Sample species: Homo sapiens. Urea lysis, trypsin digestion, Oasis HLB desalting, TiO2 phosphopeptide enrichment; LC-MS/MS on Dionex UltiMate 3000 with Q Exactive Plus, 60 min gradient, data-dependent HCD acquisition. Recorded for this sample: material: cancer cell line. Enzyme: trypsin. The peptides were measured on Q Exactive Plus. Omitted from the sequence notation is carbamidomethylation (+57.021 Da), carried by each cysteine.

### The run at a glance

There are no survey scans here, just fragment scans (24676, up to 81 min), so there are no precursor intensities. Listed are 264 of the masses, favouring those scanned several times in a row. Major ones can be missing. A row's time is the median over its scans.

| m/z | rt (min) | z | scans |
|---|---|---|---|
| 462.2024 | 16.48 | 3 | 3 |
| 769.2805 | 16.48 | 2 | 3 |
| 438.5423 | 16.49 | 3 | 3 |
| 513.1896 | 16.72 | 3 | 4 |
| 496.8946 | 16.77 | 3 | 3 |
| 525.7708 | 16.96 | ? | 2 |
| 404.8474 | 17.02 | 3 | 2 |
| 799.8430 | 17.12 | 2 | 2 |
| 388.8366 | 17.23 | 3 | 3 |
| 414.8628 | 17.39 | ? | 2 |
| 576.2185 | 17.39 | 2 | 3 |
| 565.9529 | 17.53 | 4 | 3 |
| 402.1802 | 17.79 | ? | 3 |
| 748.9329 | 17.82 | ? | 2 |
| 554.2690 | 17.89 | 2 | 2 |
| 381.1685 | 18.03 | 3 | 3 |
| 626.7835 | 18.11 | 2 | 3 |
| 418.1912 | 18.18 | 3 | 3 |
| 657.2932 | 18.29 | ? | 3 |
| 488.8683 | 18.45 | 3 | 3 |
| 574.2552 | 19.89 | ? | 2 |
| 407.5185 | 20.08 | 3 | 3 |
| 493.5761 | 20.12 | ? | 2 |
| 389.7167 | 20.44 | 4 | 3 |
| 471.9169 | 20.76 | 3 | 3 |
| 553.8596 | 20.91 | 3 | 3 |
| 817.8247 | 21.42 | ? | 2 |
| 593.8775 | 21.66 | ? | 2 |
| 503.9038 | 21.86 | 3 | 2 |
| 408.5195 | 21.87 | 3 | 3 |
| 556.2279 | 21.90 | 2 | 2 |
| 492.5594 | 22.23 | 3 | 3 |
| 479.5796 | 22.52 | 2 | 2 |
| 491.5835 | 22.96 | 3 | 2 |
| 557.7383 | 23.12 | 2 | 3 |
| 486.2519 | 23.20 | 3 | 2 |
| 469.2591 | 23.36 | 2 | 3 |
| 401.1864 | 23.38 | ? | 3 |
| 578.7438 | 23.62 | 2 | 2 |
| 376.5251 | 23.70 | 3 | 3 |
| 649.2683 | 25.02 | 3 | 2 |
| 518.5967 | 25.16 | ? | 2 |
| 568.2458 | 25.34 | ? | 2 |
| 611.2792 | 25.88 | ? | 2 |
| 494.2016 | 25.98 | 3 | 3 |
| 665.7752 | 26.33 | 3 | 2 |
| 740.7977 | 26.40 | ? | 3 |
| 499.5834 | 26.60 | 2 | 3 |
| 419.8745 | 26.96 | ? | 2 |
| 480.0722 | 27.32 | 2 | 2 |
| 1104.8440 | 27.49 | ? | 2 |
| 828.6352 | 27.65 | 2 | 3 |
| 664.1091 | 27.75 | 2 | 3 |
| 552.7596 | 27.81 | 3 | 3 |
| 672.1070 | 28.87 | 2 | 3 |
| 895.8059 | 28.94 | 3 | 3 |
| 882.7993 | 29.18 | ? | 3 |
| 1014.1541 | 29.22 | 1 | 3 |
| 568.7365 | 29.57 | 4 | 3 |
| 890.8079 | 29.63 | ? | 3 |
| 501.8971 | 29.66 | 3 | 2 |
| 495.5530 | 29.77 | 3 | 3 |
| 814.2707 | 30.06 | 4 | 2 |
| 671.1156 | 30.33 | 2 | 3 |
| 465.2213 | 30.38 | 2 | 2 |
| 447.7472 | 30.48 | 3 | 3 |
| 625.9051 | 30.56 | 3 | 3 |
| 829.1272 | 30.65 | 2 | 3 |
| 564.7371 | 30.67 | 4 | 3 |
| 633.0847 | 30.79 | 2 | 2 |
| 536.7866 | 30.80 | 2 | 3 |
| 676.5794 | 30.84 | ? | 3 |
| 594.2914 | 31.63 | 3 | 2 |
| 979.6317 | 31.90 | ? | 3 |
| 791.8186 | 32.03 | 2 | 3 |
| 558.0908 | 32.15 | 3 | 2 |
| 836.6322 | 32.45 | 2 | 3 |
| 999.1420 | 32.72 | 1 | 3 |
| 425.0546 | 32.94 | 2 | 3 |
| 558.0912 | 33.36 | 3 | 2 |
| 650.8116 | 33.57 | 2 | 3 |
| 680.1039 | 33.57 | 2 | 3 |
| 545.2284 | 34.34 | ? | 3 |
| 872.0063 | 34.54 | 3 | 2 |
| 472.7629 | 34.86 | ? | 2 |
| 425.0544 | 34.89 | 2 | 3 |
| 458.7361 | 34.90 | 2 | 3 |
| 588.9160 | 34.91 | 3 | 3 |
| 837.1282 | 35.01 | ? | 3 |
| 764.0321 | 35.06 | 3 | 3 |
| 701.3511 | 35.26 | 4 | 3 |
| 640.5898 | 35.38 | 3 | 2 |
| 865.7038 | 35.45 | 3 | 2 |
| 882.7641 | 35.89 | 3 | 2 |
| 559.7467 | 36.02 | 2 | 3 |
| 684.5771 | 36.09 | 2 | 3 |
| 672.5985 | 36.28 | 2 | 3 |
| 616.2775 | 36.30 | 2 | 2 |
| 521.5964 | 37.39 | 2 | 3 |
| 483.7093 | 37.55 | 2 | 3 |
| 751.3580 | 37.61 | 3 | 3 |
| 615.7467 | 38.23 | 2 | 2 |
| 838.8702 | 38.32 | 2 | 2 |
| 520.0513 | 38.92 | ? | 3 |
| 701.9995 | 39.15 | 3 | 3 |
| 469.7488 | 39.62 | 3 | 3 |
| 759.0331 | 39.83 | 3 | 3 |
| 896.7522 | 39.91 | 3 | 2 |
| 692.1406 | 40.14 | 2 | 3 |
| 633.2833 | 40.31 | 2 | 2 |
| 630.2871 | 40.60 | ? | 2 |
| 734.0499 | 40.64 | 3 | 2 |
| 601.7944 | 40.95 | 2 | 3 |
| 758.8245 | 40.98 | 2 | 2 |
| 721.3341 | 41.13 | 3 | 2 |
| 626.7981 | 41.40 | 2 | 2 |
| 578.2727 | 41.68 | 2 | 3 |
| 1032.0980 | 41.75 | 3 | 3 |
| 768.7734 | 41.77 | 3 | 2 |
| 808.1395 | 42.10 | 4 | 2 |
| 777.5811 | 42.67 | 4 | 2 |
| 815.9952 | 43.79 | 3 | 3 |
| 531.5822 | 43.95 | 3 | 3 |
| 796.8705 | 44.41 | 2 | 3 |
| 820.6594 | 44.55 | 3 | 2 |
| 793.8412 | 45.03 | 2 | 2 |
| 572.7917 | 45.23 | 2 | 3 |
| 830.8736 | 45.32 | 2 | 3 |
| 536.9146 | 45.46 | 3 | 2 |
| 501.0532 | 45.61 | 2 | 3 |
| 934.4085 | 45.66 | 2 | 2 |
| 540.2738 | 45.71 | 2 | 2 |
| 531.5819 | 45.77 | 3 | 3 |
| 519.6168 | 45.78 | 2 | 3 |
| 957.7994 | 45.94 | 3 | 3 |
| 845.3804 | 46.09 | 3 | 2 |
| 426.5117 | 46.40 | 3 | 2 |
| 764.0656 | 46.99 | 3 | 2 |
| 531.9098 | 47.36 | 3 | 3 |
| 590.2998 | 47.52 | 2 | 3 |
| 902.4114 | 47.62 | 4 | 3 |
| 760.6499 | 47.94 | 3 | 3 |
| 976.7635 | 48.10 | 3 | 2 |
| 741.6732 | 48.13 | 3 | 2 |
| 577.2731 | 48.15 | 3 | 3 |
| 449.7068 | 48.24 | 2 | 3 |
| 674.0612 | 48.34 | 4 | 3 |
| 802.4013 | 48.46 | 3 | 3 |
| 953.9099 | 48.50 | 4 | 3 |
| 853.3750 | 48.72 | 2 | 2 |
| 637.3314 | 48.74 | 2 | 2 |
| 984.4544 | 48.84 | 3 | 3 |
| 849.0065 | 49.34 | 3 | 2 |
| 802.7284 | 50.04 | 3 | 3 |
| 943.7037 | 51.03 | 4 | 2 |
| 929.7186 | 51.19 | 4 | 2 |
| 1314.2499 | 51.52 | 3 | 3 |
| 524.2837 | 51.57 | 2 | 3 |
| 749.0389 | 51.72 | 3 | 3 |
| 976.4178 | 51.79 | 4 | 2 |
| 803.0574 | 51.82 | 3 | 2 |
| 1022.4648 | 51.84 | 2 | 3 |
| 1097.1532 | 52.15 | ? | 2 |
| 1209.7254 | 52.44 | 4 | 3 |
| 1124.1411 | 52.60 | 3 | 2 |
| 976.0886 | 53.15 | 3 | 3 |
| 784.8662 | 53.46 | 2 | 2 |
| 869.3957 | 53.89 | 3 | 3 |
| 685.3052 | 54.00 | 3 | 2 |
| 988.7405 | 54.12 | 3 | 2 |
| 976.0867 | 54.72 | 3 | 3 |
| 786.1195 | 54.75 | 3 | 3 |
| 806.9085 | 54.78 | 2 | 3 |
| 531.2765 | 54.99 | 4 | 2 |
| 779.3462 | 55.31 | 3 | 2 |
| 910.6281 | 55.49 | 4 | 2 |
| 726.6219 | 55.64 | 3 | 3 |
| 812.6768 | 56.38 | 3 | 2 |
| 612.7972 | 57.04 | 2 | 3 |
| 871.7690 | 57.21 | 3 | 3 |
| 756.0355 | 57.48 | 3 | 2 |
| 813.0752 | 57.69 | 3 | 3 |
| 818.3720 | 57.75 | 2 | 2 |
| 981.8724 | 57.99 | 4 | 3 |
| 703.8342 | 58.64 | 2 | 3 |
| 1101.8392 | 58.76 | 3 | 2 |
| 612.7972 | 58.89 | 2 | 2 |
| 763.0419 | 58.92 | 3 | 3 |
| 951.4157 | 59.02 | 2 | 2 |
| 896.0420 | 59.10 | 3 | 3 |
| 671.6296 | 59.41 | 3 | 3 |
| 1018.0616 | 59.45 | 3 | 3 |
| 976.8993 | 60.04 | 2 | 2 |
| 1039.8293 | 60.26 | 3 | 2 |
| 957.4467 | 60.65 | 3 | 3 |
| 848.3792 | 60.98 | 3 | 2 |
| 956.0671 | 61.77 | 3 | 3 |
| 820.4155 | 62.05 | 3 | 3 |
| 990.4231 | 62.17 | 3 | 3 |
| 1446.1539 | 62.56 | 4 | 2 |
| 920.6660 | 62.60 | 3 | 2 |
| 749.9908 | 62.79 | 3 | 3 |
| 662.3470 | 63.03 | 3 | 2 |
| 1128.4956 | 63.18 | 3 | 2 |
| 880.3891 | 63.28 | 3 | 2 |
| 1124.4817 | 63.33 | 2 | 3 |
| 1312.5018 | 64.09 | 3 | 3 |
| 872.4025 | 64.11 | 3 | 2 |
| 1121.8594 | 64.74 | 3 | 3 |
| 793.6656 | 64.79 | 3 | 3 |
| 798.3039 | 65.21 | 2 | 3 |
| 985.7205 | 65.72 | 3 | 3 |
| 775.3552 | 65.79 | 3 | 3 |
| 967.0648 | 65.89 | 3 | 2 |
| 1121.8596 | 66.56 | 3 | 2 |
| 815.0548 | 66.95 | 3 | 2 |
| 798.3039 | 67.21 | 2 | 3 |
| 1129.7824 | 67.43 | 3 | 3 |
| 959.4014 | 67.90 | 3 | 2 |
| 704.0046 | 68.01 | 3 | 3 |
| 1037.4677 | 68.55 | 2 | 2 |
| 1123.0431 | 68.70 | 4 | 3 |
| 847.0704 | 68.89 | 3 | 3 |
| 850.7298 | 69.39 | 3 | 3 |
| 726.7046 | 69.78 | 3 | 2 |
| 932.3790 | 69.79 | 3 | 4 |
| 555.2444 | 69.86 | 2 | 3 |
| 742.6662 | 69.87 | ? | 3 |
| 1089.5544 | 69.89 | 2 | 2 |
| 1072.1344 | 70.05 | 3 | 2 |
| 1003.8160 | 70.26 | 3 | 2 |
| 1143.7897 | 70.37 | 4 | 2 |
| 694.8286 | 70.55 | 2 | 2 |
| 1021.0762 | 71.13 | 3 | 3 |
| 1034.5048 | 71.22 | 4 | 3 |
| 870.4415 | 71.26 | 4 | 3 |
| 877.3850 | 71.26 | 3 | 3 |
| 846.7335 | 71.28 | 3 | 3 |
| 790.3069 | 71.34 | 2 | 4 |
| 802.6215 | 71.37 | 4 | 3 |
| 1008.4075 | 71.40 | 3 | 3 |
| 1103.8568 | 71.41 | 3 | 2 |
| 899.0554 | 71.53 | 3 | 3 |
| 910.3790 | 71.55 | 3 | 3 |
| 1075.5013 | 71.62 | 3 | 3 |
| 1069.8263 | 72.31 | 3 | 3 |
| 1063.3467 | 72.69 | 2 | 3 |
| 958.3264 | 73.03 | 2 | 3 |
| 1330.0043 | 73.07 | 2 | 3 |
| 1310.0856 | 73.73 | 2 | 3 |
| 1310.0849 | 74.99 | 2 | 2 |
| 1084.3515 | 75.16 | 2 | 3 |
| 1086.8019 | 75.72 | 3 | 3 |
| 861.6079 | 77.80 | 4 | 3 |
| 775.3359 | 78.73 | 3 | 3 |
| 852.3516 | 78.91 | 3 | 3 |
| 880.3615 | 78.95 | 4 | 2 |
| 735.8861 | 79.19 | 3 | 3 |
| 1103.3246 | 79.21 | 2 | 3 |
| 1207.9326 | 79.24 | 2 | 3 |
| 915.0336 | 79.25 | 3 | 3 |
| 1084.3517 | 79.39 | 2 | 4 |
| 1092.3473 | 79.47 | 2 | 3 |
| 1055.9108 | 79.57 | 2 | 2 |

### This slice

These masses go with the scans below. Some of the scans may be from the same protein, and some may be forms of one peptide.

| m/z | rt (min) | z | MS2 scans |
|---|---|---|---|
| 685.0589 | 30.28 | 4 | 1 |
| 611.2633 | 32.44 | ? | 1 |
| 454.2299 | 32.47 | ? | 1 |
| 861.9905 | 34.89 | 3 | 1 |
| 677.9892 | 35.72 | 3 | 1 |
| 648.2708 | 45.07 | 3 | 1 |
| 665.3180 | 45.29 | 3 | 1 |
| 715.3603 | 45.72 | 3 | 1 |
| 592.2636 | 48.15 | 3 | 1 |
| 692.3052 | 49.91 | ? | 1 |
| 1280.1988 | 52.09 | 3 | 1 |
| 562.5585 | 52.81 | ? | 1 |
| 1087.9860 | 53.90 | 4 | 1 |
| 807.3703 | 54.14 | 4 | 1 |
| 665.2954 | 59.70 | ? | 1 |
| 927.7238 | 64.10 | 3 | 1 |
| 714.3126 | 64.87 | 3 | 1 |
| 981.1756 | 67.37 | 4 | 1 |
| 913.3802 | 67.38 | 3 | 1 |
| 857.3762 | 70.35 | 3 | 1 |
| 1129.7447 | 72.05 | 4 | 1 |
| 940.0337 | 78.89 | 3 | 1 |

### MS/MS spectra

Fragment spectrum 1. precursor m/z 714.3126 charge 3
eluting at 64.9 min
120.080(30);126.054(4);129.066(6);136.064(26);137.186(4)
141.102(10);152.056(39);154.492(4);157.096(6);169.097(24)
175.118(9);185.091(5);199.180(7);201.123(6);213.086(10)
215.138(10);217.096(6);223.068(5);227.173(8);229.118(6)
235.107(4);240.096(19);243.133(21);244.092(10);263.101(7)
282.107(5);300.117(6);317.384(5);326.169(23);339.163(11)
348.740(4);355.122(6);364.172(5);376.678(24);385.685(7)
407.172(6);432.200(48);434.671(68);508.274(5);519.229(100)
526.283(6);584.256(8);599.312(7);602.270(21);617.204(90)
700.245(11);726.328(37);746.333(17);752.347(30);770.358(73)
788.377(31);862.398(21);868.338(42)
Rank 1: FDSPDLLLEAGDPAT[Phospho]SPCR [tentative, 60%]; or FDSPDLLLEAGDPATS[Phospho]PCR [speculative, 30%]
Same sequence; the site is what is uncertain.
Protein: F-box/WD repeat-containing protein 5 (FBXW5, Q969U6)
Fragment assignments (best match): 175.118 (y1) | 432.200 (y3) | 519.229 (y4) | 700.245 (y5) | 868.338 (y7) | 434.671 (y7^2+) | 263.101 (b2) | 788.377 (b7) | 602.270 (y5-H3PO4) | 385.685 (y7-H3PO4^2+) | 235.107 (a2) | 129.066 (internal-AG) | 141.102 (internal-PA-CO) | 157.096 (internal-SP-CO) | 169.097 (internal-PA) | 185.091 (internal-SP) | 199.180 (internal-LL-CO) | 201.123 (internal-DL-CO) | 213.086 (internal-PD) | 215.138 (internal-LE-CO) | 227.173 (internal-LL) | 229.118 (internal-DL) | 243.133 (internal-LE) | 244.092 (internal-AGD) | 282.107 (internal-DSP-H2O) | 300.117 (internal-DSP) | 326.169 (internal-PDL) | 120.080 (immonium F)

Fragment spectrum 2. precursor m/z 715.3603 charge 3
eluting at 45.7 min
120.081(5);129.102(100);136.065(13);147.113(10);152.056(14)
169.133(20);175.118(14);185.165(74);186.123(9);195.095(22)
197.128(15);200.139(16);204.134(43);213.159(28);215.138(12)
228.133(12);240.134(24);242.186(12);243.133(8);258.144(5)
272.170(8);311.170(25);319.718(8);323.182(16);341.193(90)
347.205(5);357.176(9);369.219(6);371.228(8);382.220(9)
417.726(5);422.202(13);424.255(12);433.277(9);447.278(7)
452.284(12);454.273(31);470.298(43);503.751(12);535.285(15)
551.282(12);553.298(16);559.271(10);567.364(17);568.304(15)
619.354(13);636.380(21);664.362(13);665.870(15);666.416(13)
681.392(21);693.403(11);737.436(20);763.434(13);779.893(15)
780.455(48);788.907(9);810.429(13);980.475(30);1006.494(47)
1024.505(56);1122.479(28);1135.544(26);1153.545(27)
Rank 1: VLKEPVNLEGDDTS[Phospho]LIHGK [good, 90%]; or VLKEPVNLEGDDT[Phospho]SLIHGK [speculative, 5%]
Same sequence; the site is what is uncertain.
Protein: Sodium-dependent neutral amino acid transporter B(0)AT2 (SLC6A15, Q9H2J7)
Fragment assignments (best match): 147.113 (y1) | 204.134 (y2) | 341.193 (y3) | 454.273 (y4) | 567.364 (y5) | 1122.479 (y10) | 213.159 (b2) | 470.298 (b4) | 666.416 (b6) | 780.455 (b7) | 447.278 (b8^2+) | 129.102 (y1-H2O) | 186.123 (y2-H2O) | 323.182 (y3-H2O) | 636.380 (y6-H3PO4) | 737.436 (y7-H3PO4) | 369.219 (y7-H3PO4^2+) | 1024.505 (y10-H3PO4) | 1153.545 (y11-H3PO4) | 788.907 (y15-H3PO4^2+) | 452.284 (b4-H2O) | 763.434 (b7-NH3) | 382.220 (b7-NH3^2+) | 185.165 (a2) | 169.133 (internal-PV-CO) | 197.128 (internal-PV) | 200.139 (internal-NL-CO) | 215.138 (internal-LE-CO) | 228.133 (internal-NL) | 240.134 (internal-KE-H2O) | 242.186 (internal-LK) | 243.133 (internal-LE) | 258.144 (internal-KE) | 311.170 (internal-PVN) | 357.176 (internal-NLE) | 371.228 (internal-LKE) | 424.255 (internal-PVNL) | 553.298 (internal-PVNLE)

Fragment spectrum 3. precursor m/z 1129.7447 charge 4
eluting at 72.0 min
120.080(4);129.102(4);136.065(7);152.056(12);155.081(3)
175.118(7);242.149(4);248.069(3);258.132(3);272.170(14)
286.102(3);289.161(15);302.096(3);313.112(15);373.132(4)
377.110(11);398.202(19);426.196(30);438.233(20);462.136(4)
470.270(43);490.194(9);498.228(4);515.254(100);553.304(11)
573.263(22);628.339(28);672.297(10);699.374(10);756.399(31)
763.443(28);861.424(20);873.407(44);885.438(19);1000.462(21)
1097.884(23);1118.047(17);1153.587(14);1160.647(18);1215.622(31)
Rank 1: SCELFS[Phospho]IIDVDADQEPSQS[Phospho]PPRSEAVLQQEDEGALPENR [tentative, 55%]; or SCELFSIIDVDADQEPS[Phospho]QS[Phospho]PPRSEAVLQQEDEGALPENR [speculative, 20%]; or SCELFS[Phospho]IIDVDADQEPS[Phospho]QSPPRSEAVLQQEDEGALPENR [speculative, 10%]
Same sequence; the site is what is uncertain.
Protein: Structure-specific endonuclease subunit SLX4 (SLX4, Q8IY92)
Fragment assignments (best match): 175.118 (y1) | 289.161 (y2) | 515.254 (y4) | 258.132 (y4^2+) | 628.339 (y5) | 699.374 (y6) | 756.399 (y7) | 885.438 (y8) | 1000.462 (y9) | 1118.047 (y20^2+) | 248.069 (b2) | 377.110 (b3) | 490.194 (b4) | 498.228 (y4-NH3) | 242.149 (internal-LQ) | 302.096 (internal-DAD) | 373.132 (internal-DQE) | 120.080 (immonium F)

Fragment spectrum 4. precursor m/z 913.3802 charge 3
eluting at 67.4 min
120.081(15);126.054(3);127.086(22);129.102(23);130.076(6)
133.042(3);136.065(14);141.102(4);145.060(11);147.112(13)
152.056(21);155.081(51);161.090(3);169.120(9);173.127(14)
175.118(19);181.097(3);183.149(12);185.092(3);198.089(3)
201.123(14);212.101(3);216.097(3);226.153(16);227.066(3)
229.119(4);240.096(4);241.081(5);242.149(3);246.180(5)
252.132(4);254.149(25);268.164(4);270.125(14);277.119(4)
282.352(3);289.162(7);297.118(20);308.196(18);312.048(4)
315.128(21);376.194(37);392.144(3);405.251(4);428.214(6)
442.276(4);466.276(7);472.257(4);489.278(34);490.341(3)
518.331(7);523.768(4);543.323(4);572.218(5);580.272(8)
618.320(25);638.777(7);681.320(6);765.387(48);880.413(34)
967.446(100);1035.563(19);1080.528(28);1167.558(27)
Rank 1: GPVPGDLS[Phospho]QTS[Phospho]EDQSLSDFEISNR [tentative, 60%]; or GPVPGDLS[Phospho]QT[Phospho]SEDQSLSDFEISNR [speculative, 25%]; or GPVPGDLSQT[Phospho]S[Phospho]EDQSLSDFEISNR [speculative, 10%]
Same sequence; the site is what is uncertain.
Protein: Sorting nexin-29 (SNX29, Q8TEQ0)
Fragment assignments (best match): 175.118 (y1) | 289.162 (y2) | 376.194 (y3) | 489.278 (y4) | 618.320 (y5) | 765.387 (y6) | 880.413 (y7) | 967.446 (y8) | 1080.528 (y9) | 1167.558 (y10) | 155.081 (b2) | 254.149 (b3) | 127.086 (a2) | 226.153 (a3) | 173.127 (internal-SL-CO) | 198.089 (internal-QS-H2O) | 201.123 (internal-SL) | 216.097 (internal-QS) | 229.119 (internal-DL) | 277.119 (internal-FE) | 392.144 (internal-DFE) | 120.081 (immonium F)

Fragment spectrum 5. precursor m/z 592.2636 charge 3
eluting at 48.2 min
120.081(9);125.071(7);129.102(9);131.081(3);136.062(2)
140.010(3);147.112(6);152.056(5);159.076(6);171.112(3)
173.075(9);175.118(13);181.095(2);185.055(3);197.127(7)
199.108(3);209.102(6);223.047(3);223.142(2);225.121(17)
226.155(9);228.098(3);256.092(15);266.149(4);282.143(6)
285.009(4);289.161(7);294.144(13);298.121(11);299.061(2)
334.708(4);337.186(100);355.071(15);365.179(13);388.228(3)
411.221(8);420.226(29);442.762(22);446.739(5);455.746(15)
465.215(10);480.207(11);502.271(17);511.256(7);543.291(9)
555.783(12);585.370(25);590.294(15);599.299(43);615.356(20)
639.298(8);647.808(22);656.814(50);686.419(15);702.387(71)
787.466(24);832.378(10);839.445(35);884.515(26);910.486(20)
Rank 1: [Gln->pyro-Glu]-QLS[Phospho]ADSAEAHSLNVNR [good, 95%]
Protein: Serine/threonine-protein kinase SIK3 (SIK3, Q9Y2K2)
Fragment assignments: 175.118 (y1) | 289.161 (y2) | 388.228 (y3) | 502.271 (y4) | 615.356 (y5) | 702.387 (y6) | 839.445 (y7) | 420.226 (y7^2+) | 910.486 (y8) | 455.746 (y8^2+) | 555.783 (y10^2+) | 599.299 (y11^2+) | 656.814 (y12^2+) | 832.378 (y15^2+) | 225.121 (b2) | 411.221 (y7-H2O^2+) | 446.739 (y8-H2O^2+) | 511.256 (y9-H2O^2+) | 590.294 (y11-H2O^2+) | 647.808 (y12-H2O^2+) | 294.144 (b3-H3PO4) | 365.179 (b4-H3PO4) | 480.207 (b5-H3PO4) | 197.127 (a2) | 131.081 (internal-SA-CO) | 159.076 (internal-SA) | 209.102 (internal-AH)

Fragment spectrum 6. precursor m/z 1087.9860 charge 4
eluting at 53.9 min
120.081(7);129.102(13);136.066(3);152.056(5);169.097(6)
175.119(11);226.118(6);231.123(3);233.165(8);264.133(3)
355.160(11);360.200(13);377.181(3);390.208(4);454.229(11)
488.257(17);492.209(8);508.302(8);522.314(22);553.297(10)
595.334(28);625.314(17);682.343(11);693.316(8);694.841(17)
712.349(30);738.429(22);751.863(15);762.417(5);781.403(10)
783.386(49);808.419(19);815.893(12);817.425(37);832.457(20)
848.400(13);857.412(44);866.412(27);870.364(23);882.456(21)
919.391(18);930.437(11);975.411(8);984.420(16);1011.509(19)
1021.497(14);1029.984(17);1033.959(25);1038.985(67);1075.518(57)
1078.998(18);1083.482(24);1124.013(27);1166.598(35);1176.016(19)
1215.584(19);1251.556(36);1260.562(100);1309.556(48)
Rank 1: FLKHS[Phospho]PPGPSFLNQTPAGEVVEVGDS[Phospho]DDEQEVASHQANR [good, 90%]
Protein: Structure-specific endonuclease subunit SLX4 (SLX4, Q8IY92)
Fragment assignments: 175.119 (y1) | 360.200 (y3) | 488.257 (y4) | 625.314 (y5) | 712.349 (y6) | 783.386 (y7) | 882.456 (y8) | 1309.556 (y24^2+) | 693.316 (b5) | 694.841 (b12^2+) | 751.863 (b13^2+) | 815.893 (b14^2+) | 866.412 (b15^2+) | 870.364 (y16-H3PO4^2+) | 984.420 (y18-H3PO4^2+) | 1033.959 (y19-H3PO4^2+) | 1260.562 (y24-H3PO4^2+) | 508.302 (b4-H2O) | 595.334 (b5-H3PO4) | 817.425 (b15-H3PO4^2+) | 857.412 (b15-H2O^2+) | 233.165 (a2) | 1083.482 (precursor-H2O^4+) | 169.097 (internal-PA) | 226.118 (internal-PAG) | 355.160 (internal-PAGE) | 454.229 (internal-PAGEV) | 553.297 (internal-PAGEVV) | 120.081 (immonium F)

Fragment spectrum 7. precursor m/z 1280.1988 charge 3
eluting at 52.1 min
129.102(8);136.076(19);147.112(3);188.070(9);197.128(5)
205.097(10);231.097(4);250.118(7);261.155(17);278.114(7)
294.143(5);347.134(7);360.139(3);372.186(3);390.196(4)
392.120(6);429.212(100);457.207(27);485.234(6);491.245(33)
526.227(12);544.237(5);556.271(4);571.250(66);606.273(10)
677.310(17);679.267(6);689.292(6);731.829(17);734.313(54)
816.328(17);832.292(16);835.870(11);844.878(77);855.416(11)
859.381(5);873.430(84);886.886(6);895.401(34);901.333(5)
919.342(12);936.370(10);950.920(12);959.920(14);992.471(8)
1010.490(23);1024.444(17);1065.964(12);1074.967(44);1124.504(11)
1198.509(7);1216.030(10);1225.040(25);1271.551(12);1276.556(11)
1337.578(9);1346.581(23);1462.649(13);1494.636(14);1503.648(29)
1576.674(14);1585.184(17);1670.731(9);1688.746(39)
Rank 1: [Gln->pyro-Glu]-QIS[Phospho]YNYSDLDQSNVTEETPEGEEHHPVADTENK [firm, 99%]
Protein: SERPINE1 mRNA-binding protein 1 (SERBP1, Q8NC51)
Fragment assignments: 147.112 (y1) | 261.155 (y2) | 390.196 (y3) | 491.245 (y4) | 606.273 (y5) | 677.310 (y6) | 873.430 (y8) | 1010.490 (y9) | 1462.649 (y13) | 731.829 (y13^2+) | 1688.746 (y15) | 844.878 (y15^2+) | 895.401 (y16^2+) | 959.920 (y17^2+) | 1024.444 (y18^2+) | 1074.967 (y19^2+) | 1124.504 (y20^2+) | 1225.040 (y22^2+) | 1346.581 (y24^2+) | 392.120 (b3) | 832.292 (b6) | 129.102 (y1-H2O) | 372.186 (y3-H2O) | 855.416 (y8-H2O) | 992.471 (y9-H2O) | 1670.731 (y15-H2O) | 835.870 (y15-H2O^2+) | 886.886 (y16-NH3^2+) | 950.920 (y17-H2O^2+) | 1065.964 (y19-H2O^2+) | 1216.030 (y22-H2O^2+) | 1337.578 (y24-H2O^2+) | 1576.674 (y28-H2O^2+) | 294.143 (b3-H3PO4) | 457.207 (b4-H3PO4) | 571.250 (b5-H3PO4) | 734.313 (b6-H3PO4) | 936.370 (b8-H3PO4) | 197.128 (a2) | 231.097 (internal-TE) | 250.118 (internal-YN-CO) | 278.114 (internal-YN) | 360.139 (internal-TEE) | 679.267 (internal-PEGEEH) | 136.076 (immonium Y)

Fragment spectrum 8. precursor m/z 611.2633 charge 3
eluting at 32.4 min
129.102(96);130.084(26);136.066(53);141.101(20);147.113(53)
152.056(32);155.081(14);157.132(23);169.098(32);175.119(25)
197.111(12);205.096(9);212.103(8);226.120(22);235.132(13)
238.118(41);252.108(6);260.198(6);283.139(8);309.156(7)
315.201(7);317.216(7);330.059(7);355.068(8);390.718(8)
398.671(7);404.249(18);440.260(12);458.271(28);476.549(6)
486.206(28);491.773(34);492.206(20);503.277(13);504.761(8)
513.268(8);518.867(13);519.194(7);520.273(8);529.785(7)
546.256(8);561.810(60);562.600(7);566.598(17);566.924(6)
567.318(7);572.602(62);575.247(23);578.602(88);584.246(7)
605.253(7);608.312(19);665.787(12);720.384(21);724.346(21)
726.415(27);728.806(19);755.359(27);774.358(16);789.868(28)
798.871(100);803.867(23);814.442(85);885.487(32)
Rank 1: HSGS[Phospho]DRSSFSHYSGLK [speculative, 30%]; or HSGSDRSS[Phospho]FSHYSGLK [speculative, 25%]; or HSGSDRS[Phospho]SFSHYSGLK [speculative, 20%]; or HS[Phospho]GSDRSSFSHYSGLK [speculative, 20%]
Same sequence; the site is what is uncertain.
Protein: SERPINE1 mRNA-binding protein 1 (SERBP1, Q8NC51)
Fragment assignments (best match): 147.113 (y1) | 260.198 (y2) | 317.216 (y3) | 404.249 (y4) | 567.318 (y5) | 129.102 (y1-H2O) | 130.084 (y1-NH3) | 755.359 (y14-H3PO4^2+) | 798.871 (y15-H3PO4^2+) | 398.671 (b8-H3PO4^2+) | 584.246 (b11-H3PO4^2+) | 665.787 (b12-H3PO4^2+) | 578.602 (precursor-H3PO4^3+) | 605.253 (precursor-H2O^3+)

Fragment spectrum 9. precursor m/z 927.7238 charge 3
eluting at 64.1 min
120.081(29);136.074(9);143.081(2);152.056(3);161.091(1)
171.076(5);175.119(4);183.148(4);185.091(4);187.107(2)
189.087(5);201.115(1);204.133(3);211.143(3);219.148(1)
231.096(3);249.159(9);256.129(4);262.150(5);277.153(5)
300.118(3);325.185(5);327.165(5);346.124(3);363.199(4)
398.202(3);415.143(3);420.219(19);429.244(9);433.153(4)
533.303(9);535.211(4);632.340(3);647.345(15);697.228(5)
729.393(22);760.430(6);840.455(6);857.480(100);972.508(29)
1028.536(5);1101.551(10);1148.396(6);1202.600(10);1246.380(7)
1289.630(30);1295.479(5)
Rank 1: LYNDDS[Phospho]DNDNFVSTEDPLNLGTSR [firm, 99%]
Protein: Bromodomain and WD repeat-containing protein 3 (BRWD3, Q6RI45)
Fragment assignments: 175.119 (y1) | 262.150 (y2) | 363.199 (y3) | 420.219 (y4) | 533.303 (y5) | 647.345 (y6) | 760.430 (y7) | 857.480 (y8) | 429.244 (y8^2+) | 972.508 (y9) | 1101.551 (y10) | 1202.600 (y11) | 1289.630 (y12) | 277.153 (b2) | 1246.380 (b10) | 840.455 (y8-NH3) | 1295.479 (b11-H3PO4) | 249.159 (a2) | 161.091 (internal-ST-CO) | 171.076 (internal-ST-H2O) | 183.148 (internal-PL-CO) | 187.107 (internal-VS) | 189.087 (internal-ST) | 211.143 (internal-PL) | 231.096 (internal-TE) | 325.185 (internal-PLN) | 346.124 (internal-TED) | 433.153 (internal-STED) | 120.081 (immonium F) | 136.074 (immonium Y)

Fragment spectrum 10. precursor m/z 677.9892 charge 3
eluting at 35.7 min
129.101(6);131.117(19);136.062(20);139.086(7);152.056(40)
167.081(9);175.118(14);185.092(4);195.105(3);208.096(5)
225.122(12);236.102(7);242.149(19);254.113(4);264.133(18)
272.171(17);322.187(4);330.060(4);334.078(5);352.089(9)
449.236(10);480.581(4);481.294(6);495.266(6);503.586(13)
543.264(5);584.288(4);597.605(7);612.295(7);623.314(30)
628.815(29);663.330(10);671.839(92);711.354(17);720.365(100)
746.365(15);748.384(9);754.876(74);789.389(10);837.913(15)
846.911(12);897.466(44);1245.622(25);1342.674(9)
Rank 1: IQPSS[Phospho]PPPNHPNNHLFR [good, 95%]
Protein: Serine/threonine-protein kinase SIK3 (SIK3, Q9Y2K2)
Fragment assignments: 175.118 (y1) | 322.187 (y2) | 897.466 (y7) | 449.236 (y7^2+) | 1245.622 (y10) | 623.314 (y10^2+) | 1342.674 (y11) | 671.839 (y11^2+) | 720.365 (y12^2+) | 597.605 (y15^3+) | 242.149 (b2) | 663.330 (y11-NH3^2+) | 754.876 (y13-H3PO4^2+) | 846.911 (y15-H3PO4^2+) | 225.122 (b2-NH3) | 167.081 (internal-PS-H2O) | 185.092 (internal-PS) | 334.078 (internal-PSS[Phospho]-H2O) | 352.089 (internal-PSS[Phospho]) | 543.264 (internal-PPPNH)

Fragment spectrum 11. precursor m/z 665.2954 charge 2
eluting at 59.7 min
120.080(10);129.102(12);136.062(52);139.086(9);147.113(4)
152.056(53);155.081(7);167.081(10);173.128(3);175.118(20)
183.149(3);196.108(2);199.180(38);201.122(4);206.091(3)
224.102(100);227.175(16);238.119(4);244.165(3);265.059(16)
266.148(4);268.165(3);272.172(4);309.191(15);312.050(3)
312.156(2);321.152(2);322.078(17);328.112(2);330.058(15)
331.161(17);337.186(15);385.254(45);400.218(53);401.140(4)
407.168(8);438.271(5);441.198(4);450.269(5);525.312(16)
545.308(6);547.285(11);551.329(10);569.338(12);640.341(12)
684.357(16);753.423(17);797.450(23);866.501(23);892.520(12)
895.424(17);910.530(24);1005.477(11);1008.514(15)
Rank 1: S[Phospho]PGLLDTT[Phospho]PIR [tentative, 60%]; or S[Phospho]PGLLDT[Phospho]TPIR [speculative, 35%]
Same sequence; the site is what is uncertain.
Protein: Structure-specific endonuclease subunit SLX4 (SLX4, Q8IY92)
Fragment assignments (best match): 175.118 (y1) | 385.254 (y3) | 895.424 (y7) | 1008.514 (y8) | 265.059 (b2) | 322.078 (b3) | 569.338 (y5-H3PO4) | 797.450 (y7-H3PO4) | 910.530 (y8-H3PO4) | 167.081 (b2-H3PO4) | 224.102 (b3-H3PO4) | 337.186 (b4-H3PO4) | 450.269 (b5-H3PO4) | 155.081 (internal-PG) | 199.180 (internal-LL-CO) | 227.175 (internal-LL) | 268.165 (internal-PGL)

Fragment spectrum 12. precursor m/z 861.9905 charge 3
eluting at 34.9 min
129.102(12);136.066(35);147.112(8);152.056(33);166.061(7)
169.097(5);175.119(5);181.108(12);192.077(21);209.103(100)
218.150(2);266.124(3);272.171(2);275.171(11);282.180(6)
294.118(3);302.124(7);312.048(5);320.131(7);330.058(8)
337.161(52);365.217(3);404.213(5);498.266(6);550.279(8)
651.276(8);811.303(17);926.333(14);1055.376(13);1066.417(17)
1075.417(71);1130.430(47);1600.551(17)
Rank 1: AHQPALMHSES[Phospho]MEEDCSCEGAK [fair, 65%]; or AHQPALMHS[Phospho]ESMEEDCSCEGAK [speculative, 30%]
Same sequence; the site is what is uncertain.
Protein: Serine/threonine-protein kinase SIK3 (SIK3, Q9Y2K2)
Fragment assignments (best match): 147.112 (y1) | 218.150 (y2) | 275.171 (y3) | 404.213 (y4) | 651.276 (y6) | 811.303 (y7) | 926.333 (y8) | 1055.376 (y9) | 209.103 (b2) | 337.161 (b3) | 129.102 (y1-H2O) | 1600.551 (y14-H3PO4) | 1075.417 (y19-H3PO4^2+) | 320.131 (b3-NH3) | 181.108 (a2) | 169.097 (internal-PA) | 266.124 (internal-HQ) | 282.180 (internal-PAL) | 550.279 (internal-PALMH)

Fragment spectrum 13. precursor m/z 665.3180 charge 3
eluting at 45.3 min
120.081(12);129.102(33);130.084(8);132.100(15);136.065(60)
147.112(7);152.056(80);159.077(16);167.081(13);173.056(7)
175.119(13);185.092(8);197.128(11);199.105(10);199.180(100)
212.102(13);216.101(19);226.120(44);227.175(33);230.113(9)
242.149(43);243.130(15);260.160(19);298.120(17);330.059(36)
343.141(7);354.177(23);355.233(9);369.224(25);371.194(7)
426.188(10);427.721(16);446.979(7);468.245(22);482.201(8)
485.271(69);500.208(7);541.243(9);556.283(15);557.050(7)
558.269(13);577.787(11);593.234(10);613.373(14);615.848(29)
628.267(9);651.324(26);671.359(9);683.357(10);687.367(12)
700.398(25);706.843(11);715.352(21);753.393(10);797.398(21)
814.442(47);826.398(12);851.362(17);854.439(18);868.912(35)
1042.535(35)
Rank 1: LLQTTNNS[Phospho]PMNSKPQQI [good, 95%]
Protein: GTP-binding protein 1 (GTPBP1, O00178)
Fragment assignments: 132.100 (y1) | 260.160 (y2) | 485.271 (y4) | 700.398 (y6) | 814.442 (y7) | 1042.535 (y9) | 227.175 (b2) | 355.233 (b3) | 242.149 (y2-H2O) | 371.194 (y3-NH3) | 468.245 (y4-NH3) | 556.283 (y10-H3PO4^2+) | 854.439 (b8-H3PO4) | 199.180 (a2) | 343.141 (internal-PMN) | 354.177 (internal-PQQ) | 558.269 (internal-PMNSK)

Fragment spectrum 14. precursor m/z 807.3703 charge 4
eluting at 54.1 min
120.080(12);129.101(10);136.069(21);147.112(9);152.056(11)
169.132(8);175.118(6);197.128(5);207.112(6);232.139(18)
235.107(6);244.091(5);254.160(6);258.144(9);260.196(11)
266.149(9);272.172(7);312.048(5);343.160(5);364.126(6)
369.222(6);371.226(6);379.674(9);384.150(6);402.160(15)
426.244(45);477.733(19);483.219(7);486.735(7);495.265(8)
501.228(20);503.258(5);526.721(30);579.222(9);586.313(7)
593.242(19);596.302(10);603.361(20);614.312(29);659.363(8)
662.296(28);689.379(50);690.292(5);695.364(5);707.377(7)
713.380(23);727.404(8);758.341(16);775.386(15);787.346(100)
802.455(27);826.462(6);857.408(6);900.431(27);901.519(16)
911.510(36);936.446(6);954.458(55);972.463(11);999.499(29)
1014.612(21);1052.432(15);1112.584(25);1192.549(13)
Rank 1: FSVIRPQTPPPQTPSSCLT[Phospho]PVS[Phospho]PGTSDGR [speculative, 30%]; or FSVIRPQT[Phospho]PPPQTPSSCLTPVS[Phospho]PGTSDGR [speculative, 20%]; or FSVIRPQTPPPQTPSS[Phospho]CLTPVS[Phospho]PGTSDGR [speculative, 20%]
Same sequence; the site is what is uncertain.
Protein: Structure-specific endonuclease subunit SLX4 (SLX4, Q8IY92), if the peptide is right
Fragment assignments (best match): 175.118 (y1) | 232.139 (y2) | 1052.432 (y10) | 526.721 (y10^2+) | 235.107 (b2) | 603.361 (b5) | 758.341 (y8-H3PO4) | 379.674 (y8-H3PO4^2+) | 857.408 (y9-H3PO4) | 954.458 (y10-H3PO4) | 477.733 (y10-H3PO4^2+) | 911.510 (b8-H2O) | 207.112 (a2) | 343.160 (internal-PGTS) | 364.126 (internal-PVS[Phospho]) | 120.080 (immonium F)

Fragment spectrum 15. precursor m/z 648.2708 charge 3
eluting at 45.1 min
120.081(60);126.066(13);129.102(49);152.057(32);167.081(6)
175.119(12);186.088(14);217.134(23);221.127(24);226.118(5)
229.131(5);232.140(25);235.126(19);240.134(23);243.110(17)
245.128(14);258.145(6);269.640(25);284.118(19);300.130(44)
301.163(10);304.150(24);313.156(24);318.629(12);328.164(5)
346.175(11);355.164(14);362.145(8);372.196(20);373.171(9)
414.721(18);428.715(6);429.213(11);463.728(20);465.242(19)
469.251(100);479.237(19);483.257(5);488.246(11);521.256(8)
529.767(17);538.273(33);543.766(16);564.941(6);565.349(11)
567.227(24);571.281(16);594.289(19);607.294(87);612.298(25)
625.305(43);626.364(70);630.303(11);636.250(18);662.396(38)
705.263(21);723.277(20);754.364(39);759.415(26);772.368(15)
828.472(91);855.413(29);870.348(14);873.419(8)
Rank 1: EKDKEPFTFSS[Phospho]PAS[Phospho]GR [firm, 98%]
Protein: Transcription initiation factor TFIID subunit 2 (TAF2, Q6P1X5)
Fragment assignments: 175.119 (y1) | 232.140 (y2) | 567.227 (y5) | 284.118 (y5^2+) | 258.145 (b2) | 373.171 (b3) | 630.303 (b5) | 488.246 (b8^2+) | 301.163 (y3-H3PO4) | 372.196 (y4-H3PO4) | 469.251 (y5-H3PO4) | 636.250 (y6-H3PO4) | 318.629 (y6-H3PO4^2+) | 723.277 (y7-H3PO4) | 362.145 (y7-H3PO4^2+) | 870.348 (y8-H3PO4) | 240.134 (b2-H2O) | 355.164 (b3-H2O) | 483.257 (b4-H2O) | 612.298 (b5-H2O) | 428.715 (b7-H2O^2+) | 479.237 (b8-H2O^2+) | 328.164 (internal-PFT-H2O) | 346.175 (internal-PFT) | 120.081 (immonium F)

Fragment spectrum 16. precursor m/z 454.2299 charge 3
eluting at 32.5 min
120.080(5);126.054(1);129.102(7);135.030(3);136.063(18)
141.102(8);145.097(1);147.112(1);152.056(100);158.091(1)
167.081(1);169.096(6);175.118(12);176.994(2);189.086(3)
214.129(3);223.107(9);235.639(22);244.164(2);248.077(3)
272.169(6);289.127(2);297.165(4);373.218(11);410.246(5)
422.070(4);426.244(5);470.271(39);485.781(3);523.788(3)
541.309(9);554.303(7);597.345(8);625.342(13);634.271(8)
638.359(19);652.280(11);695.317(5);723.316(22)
Rank 1: RGT[Phospho]LSGAPAPPTR [good, 90%]; or RGTLS[Phospho]GAPAPPTR [speculative, 5%]
Same sequence; the site is what is uncertain.
Protein: Kinesin-like protein KIFC1 (KIFC1, Q9BW19)
Fragment assignments (best match): 175.118 (y1) | 373.218 (y3) | 470.271 (y4) | 235.639 (y4^2+) | 541.309 (y5) | 638.359 (y6) | 214.129 (b2) | 652.280 (b6) | 723.316 (b7) | 158.091 (y1-NH3) | 297.165 (b3-H3PO4) | 410.246 (b4-H3PO4) | 289.127 (b5-H2O^2+) | 554.303 (b6-H3PO4) | 634.271 (b6-H2O) | 625.342 (b7-H3PO4) | 695.317 (a7) | 141.102 (internal-AP-CO) | 169.096 (internal-AP)

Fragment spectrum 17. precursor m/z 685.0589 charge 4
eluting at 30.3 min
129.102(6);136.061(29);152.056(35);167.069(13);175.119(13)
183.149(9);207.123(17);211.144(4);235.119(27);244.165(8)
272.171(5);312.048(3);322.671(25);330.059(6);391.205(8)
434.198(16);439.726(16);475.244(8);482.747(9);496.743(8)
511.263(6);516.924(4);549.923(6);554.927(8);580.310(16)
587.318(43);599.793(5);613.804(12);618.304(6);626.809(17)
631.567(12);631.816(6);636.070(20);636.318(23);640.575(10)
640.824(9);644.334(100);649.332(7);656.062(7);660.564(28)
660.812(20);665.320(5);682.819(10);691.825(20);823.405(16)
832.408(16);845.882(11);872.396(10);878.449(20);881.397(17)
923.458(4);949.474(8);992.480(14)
Rank 1: S[Phospho]PSRPHPGGHPHSS[Phospho]PLAPHPISGDR [tentative, 55%]; or SPS[Phospho]RPHPGGHPHSS[Phospho]PLAPHPISGDR [speculative, 15%]; or S[Phospho]PSRPHPGGHPHS[Phospho]SPLAPHPISGDR [speculative, 10%]
Same sequence; the site is what is uncertain.
Protein: Structure-specific endonuclease subunit SLX4 (SLX4, Q8IY92)
Fragment assignments (best match): 175.119 (y1) | 434.198 (y4) | 644.334 (y6) | 322.671 (y6^2+) | 878.449 (y8) | 439.726 (y8^2+) | 949.474 (y9) | 475.244 (y9^2+) | 580.310 (y11^2+) | 549.923 (y15^3+) | 992.480 (b10-H3PO4) | 496.743 (b10-H3PO4^2+) | 613.804 (b12-H3PO4^2+) | 845.882 (b16-H3PO4^2+) | 881.397 (b17-H3PO4^2+) | 660.564 (precursor-H3PO4^4+) | 183.149 (internal-PL-CO) | 207.123 (internal-PH-CO) | 211.144 (internal-PL) | 235.119 (internal-PH) | 660.812 (precursor-H3PO4^4+ isotope)

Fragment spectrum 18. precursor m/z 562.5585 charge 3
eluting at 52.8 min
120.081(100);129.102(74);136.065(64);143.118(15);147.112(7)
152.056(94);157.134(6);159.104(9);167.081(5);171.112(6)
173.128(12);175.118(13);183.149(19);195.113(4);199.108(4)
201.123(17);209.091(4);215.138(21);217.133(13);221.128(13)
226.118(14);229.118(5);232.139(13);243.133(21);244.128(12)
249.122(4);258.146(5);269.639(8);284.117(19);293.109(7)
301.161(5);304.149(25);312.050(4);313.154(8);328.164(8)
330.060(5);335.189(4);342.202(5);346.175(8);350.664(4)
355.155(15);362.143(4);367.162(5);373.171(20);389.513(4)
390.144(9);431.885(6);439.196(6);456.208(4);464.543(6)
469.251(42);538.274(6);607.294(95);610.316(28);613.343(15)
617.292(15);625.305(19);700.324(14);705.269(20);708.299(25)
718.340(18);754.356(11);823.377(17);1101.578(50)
Against scan 15, the neutral mass is about 257.14 Da lighter. Recurring here: that scan's y1, y2 and y5^2+. Moved by the same mass: scan 15's b5 to 373.171 (b3 here).
Rank 1: DKEPFTFSS[Phospho]PAS[Phospho]GR [fair, 70%]; or DKEPFTFS[Phospho]SPAS[Phospho]GR [speculative, 25%]
Same sequence; the site is what is uncertain.
Protein: Transcription initiation factor TFIID subunit 2 (TAF2, Q6P1X5)
Fragment assignments (best match): 175.118 (y1) | 232.139 (y2) | 284.117 (y5^2+) | 244.128 (b2) | 373.171 (b3) | 617.292 (b5) | 718.340 (b6) | 301.161 (y3-H3PO4) | 469.251 (y5-H3PO4) | 362.143 (y7-H3PO4^2+) | 226.118 (b2-H2O) | 700.324 (b6-H2O) | 350.664 (b6-H2O^2+) | 328.164 (internal-PFT-H2O) | 346.175 (internal-PFT) | 120.081 (immonium F)

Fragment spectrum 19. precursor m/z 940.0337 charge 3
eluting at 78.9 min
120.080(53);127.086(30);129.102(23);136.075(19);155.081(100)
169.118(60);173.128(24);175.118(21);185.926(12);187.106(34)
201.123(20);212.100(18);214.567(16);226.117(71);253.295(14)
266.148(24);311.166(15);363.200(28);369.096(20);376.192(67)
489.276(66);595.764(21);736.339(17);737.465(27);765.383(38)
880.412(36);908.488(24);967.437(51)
Rank 1: GPVPGDLS[Phospho]QTS[Phospho]EDQS[Phospho]LSDFEISNR [tentative, 45%]; or GPVPGDLS[Phospho]QT[Phospho]SEDQS[Phospho]LSDFEISNR [speculative, 20%]; or GPVPGDLSQT[Phospho]S[Phospho]EDQS[Phospho]LSDFEISNR [speculative, 15%]
Same sequence; the site is what is uncertain.
Protein: Sorting nexin-29 (SNX29, Q8TEQ0), if the peptide is right
Fragment assignments (best match): 175.118 (y1) | 376.192 (y3) | 489.276 (y4) | 765.383 (y6) | 880.412 (y7) | 967.437 (y8) | 155.081 (b2) | 127.086 (a2) | 173.128 (internal-LS-CO) | 201.123 (internal-LS) | 120.080 (immonium F)

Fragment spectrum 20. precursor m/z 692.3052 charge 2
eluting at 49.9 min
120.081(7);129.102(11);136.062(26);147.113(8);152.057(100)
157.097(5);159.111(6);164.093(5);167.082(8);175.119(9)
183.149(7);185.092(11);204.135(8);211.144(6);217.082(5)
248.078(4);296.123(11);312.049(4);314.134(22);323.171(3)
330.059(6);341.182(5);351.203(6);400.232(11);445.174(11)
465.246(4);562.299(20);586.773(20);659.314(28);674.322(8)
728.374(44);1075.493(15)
Rank 1: IPSEMPS[Phospho]PNFGK [firm, 99%]
Protein: Sodium-dependent neutral amino acid transporter B(0)AT2 (SLC6A15, Q9H2J7)
Fragment assignments: 147.113 (y1) | 204.135 (y2) | 351.203 (y3) | 465.246 (y4) | 562.299 (y5) | 211.144 (b2) | 129.102 (y1-H2O) | 728.374 (y7-H3PO4) | 1075.493 (y10-H3PO4) | 586.773 (y11-H3PO4^2+) | 183.149 (a2) | 296.123 (internal-PSE-H2O) | 314.134 (internal-PSE) | 445.174 (internal-PSEM) | 120.081 (immonium F)

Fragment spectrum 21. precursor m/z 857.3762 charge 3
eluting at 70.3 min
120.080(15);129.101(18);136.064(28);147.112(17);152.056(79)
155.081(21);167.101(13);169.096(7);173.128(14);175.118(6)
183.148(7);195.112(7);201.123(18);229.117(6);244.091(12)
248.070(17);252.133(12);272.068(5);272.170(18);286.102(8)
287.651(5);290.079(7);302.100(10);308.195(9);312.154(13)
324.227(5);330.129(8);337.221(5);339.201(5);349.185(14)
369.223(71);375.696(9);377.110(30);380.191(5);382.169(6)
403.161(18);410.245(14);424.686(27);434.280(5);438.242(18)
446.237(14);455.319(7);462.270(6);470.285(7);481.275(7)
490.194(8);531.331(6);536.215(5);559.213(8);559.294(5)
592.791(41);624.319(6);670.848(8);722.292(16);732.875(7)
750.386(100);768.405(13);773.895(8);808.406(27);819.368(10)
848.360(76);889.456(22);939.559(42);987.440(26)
Rank 1: SCELFSIIDVDADQEPSQS[Phospho]PPR [good, 90%]
Protein: Structure-specific endonuclease subunit SLX4 (SLX4, Q8IY92)
Fragment assignments: 175.118 (y1) | 272.170 (y2) | 369.223 (y3) | 536.215 (y4) | 848.360 (y7) | 424.686 (y7^2+) | 248.070 (b2) | 377.110 (b3) | 490.194 (b4) | 438.242 (y4-H3PO4) | 750.386 (y7-H3PO4) | 375.696 (y7-H3PO4^2+) | 819.368 (b7-H2O) | 330.129 (internal-DVD) | 403.161 (internal-CEL) | 120.080 (immonium F)

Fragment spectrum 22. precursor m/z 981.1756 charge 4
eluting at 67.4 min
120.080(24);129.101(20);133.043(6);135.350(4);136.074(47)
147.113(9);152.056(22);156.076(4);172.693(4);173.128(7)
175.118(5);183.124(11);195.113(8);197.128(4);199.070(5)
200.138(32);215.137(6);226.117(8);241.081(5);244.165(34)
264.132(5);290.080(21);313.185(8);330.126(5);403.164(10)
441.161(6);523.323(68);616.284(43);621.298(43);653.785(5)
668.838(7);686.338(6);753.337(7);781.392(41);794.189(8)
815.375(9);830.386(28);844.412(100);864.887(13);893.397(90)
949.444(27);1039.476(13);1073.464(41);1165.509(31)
Rank 1: KEDLEAEEEYSSLCELLGS[Phospho]PEQRPGMQDPLS[Phospho]PK [good, 90%]
Protein: Retinoic acid-induced protein 1 (RAI1, Q7Z5J4)
Fragment assignments: 147.113 (y1) | 244.165 (y2) | 621.298 (y5) | 830.386 (y14^2+) | 686.338 (b6) | 815.375 (b7) | 1073.464 (b9) | 129.101 (y1-H2O) | 313.185 (y3-H3PO4) | 523.323 (y5-H3PO4) | 781.392 (y14-H3PO4^2+) | 864.887 (y15-H3PO4^2+) | 893.397 (y16-H3PO4^2+) | 753.337 (b13-H2O^2+) | 1039.476 (b18-H2O^2+) | 290.080 (internal-CE) | 403.164 (internal-LCE) | 133.043 (immonium C(cam)) | 136.074 (immonium Y)

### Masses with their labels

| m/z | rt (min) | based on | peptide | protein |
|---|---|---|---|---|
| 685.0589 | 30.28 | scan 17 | S[Phospho]PSRPHPGGHPHSS[Phospho]PLAPHPISGDR (site uncertain) | SLX4 |
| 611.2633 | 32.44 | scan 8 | HSGS[Phospho]DRSSFSHYSGLK (site uncertain) | SERBP1 |
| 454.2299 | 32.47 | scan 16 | RGT[Phospho]LSGAPAPPTR (site uncertain) | KIFC1 |
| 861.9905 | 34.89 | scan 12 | AHQPALMHSES[Phospho]MEEDCSCEGAK (site uncertain) | SIK3 |
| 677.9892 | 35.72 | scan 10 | IQPSS[Phospho]PPPNHPNNHLFR | SIK3 |
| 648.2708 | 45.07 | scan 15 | EKDKEPFTFSS[Phospho]PAS[Phospho]GR | TAF2 |
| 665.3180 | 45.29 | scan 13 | LLQTTNNS[Phospho]PMNSKPQQI | GTPBP1 |
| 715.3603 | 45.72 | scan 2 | VLKEPVNLEGDDTS[Phospho]LIHGK (site uncertain) | SLC6A15 |
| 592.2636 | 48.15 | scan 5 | [Gln->pyro-Glu]-QLS[Phospho]ADSAEAHSLNVNR | SIK3 |
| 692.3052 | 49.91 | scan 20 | IPSEMPS[Phospho]PNFGK | SLC6A15 |
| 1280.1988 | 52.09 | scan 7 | [Gln->pyro-Glu]-QIS[Phospho]YNYSDLDQSNVTEETPEGEEHHPVADTENK | SERBP1 |
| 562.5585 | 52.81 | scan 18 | DKEPFTFSS[Phospho]PAS[Phospho]GR (site uncertain) | TAF2 |
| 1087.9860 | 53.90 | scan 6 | FLKHS[Phospho]PPGPSFLNQTPAGEVVEVGDS[Phospho]DDEQEVASHQANR | SLX4 |
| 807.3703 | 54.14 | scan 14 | FSVIRPQTPPPQTPSSCLT[Phospho]PVS[Phospho]PGTSDGR (only a guess) | SLX4, if the peptide is right |
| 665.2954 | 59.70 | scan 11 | S[Phospho]PGLLDTT[Phospho]PIR (site uncertain) | SLX4 |
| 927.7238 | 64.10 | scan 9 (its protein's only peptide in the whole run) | LYNDDS[Phospho]DNDNFVSTEDPLNLGTSR | BRWD3 (rests on one peptide) |
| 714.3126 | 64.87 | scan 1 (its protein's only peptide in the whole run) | FDSPDLLLEAGDPAT[Phospho]SPCR (site uncertain) | FBXW5 (rests on one peptide) |
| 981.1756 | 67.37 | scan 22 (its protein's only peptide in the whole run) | KEDLEAEEEYSSLCELLGS[Phospho]PEQRPGMQDPLS[Phospho]PK | RAI1 (rests on one peptide) |
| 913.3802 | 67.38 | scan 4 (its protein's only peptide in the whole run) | GPVPGDLS[Phospho]QTS[Phospho]EDQSLSDFEISNR (site uncertain) | SNX29 (rests on one peptide) |
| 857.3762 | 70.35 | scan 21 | SCELFSIIDVDADQEPSQS[Phospho]PPR | SLX4 |
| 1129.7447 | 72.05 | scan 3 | SCELFS[Phospho]IIDVDADQEPSQS[Phospho]PPRSEAVLQQEDEGALPENR (site uncertain) | SLX4 |
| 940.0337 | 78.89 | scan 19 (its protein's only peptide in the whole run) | GPVPGDLS[Phospho]QTS[Phospho]EDQS[Phospho]LSDFEISNR (only a guess) | SNX29, if the peptide is right (rests on one peptide) |

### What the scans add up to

- Scans 2 and 20: 2 peptides of Sodium-dependent neutral amino acid transporter B(0)AT2 (SLC6A15, Q9H2J7). These scans cover residues 662-692 of its 730 residues.
- Scans 3, 6, 11, 17 and 21: 5 peptides of Structure-specific endonuclease subunit SLX4 (SLX4, Q8IY92). These scans cover residues 1188-1226, 1342-1366, 1373-1411 and 1469-1479 of its 1834 residues. Scan 14 may belong here too.
- Scans 5, 10 and 12: 3 peptides of Serine/threonine-protein kinase SIK3 (SIK3, Q9Y2K2). These scans cover residues 727-743, 864-879 and 1084-1105 of its 1321 residues.
- Scans 7 and 8: 2 peptides of SERPINE1 mRNA-binding protein 1 (SERBP1, Q8NC51). These scans cover residues 196-211 and 241-273 of its 408 residues.
- Scans 15 and 18: 2 peptides of Transcription initiation factor TFIID subunit 2 (TAF2, Q6P1X5). These scans cover residues 1175-1190 of its 1199 residues.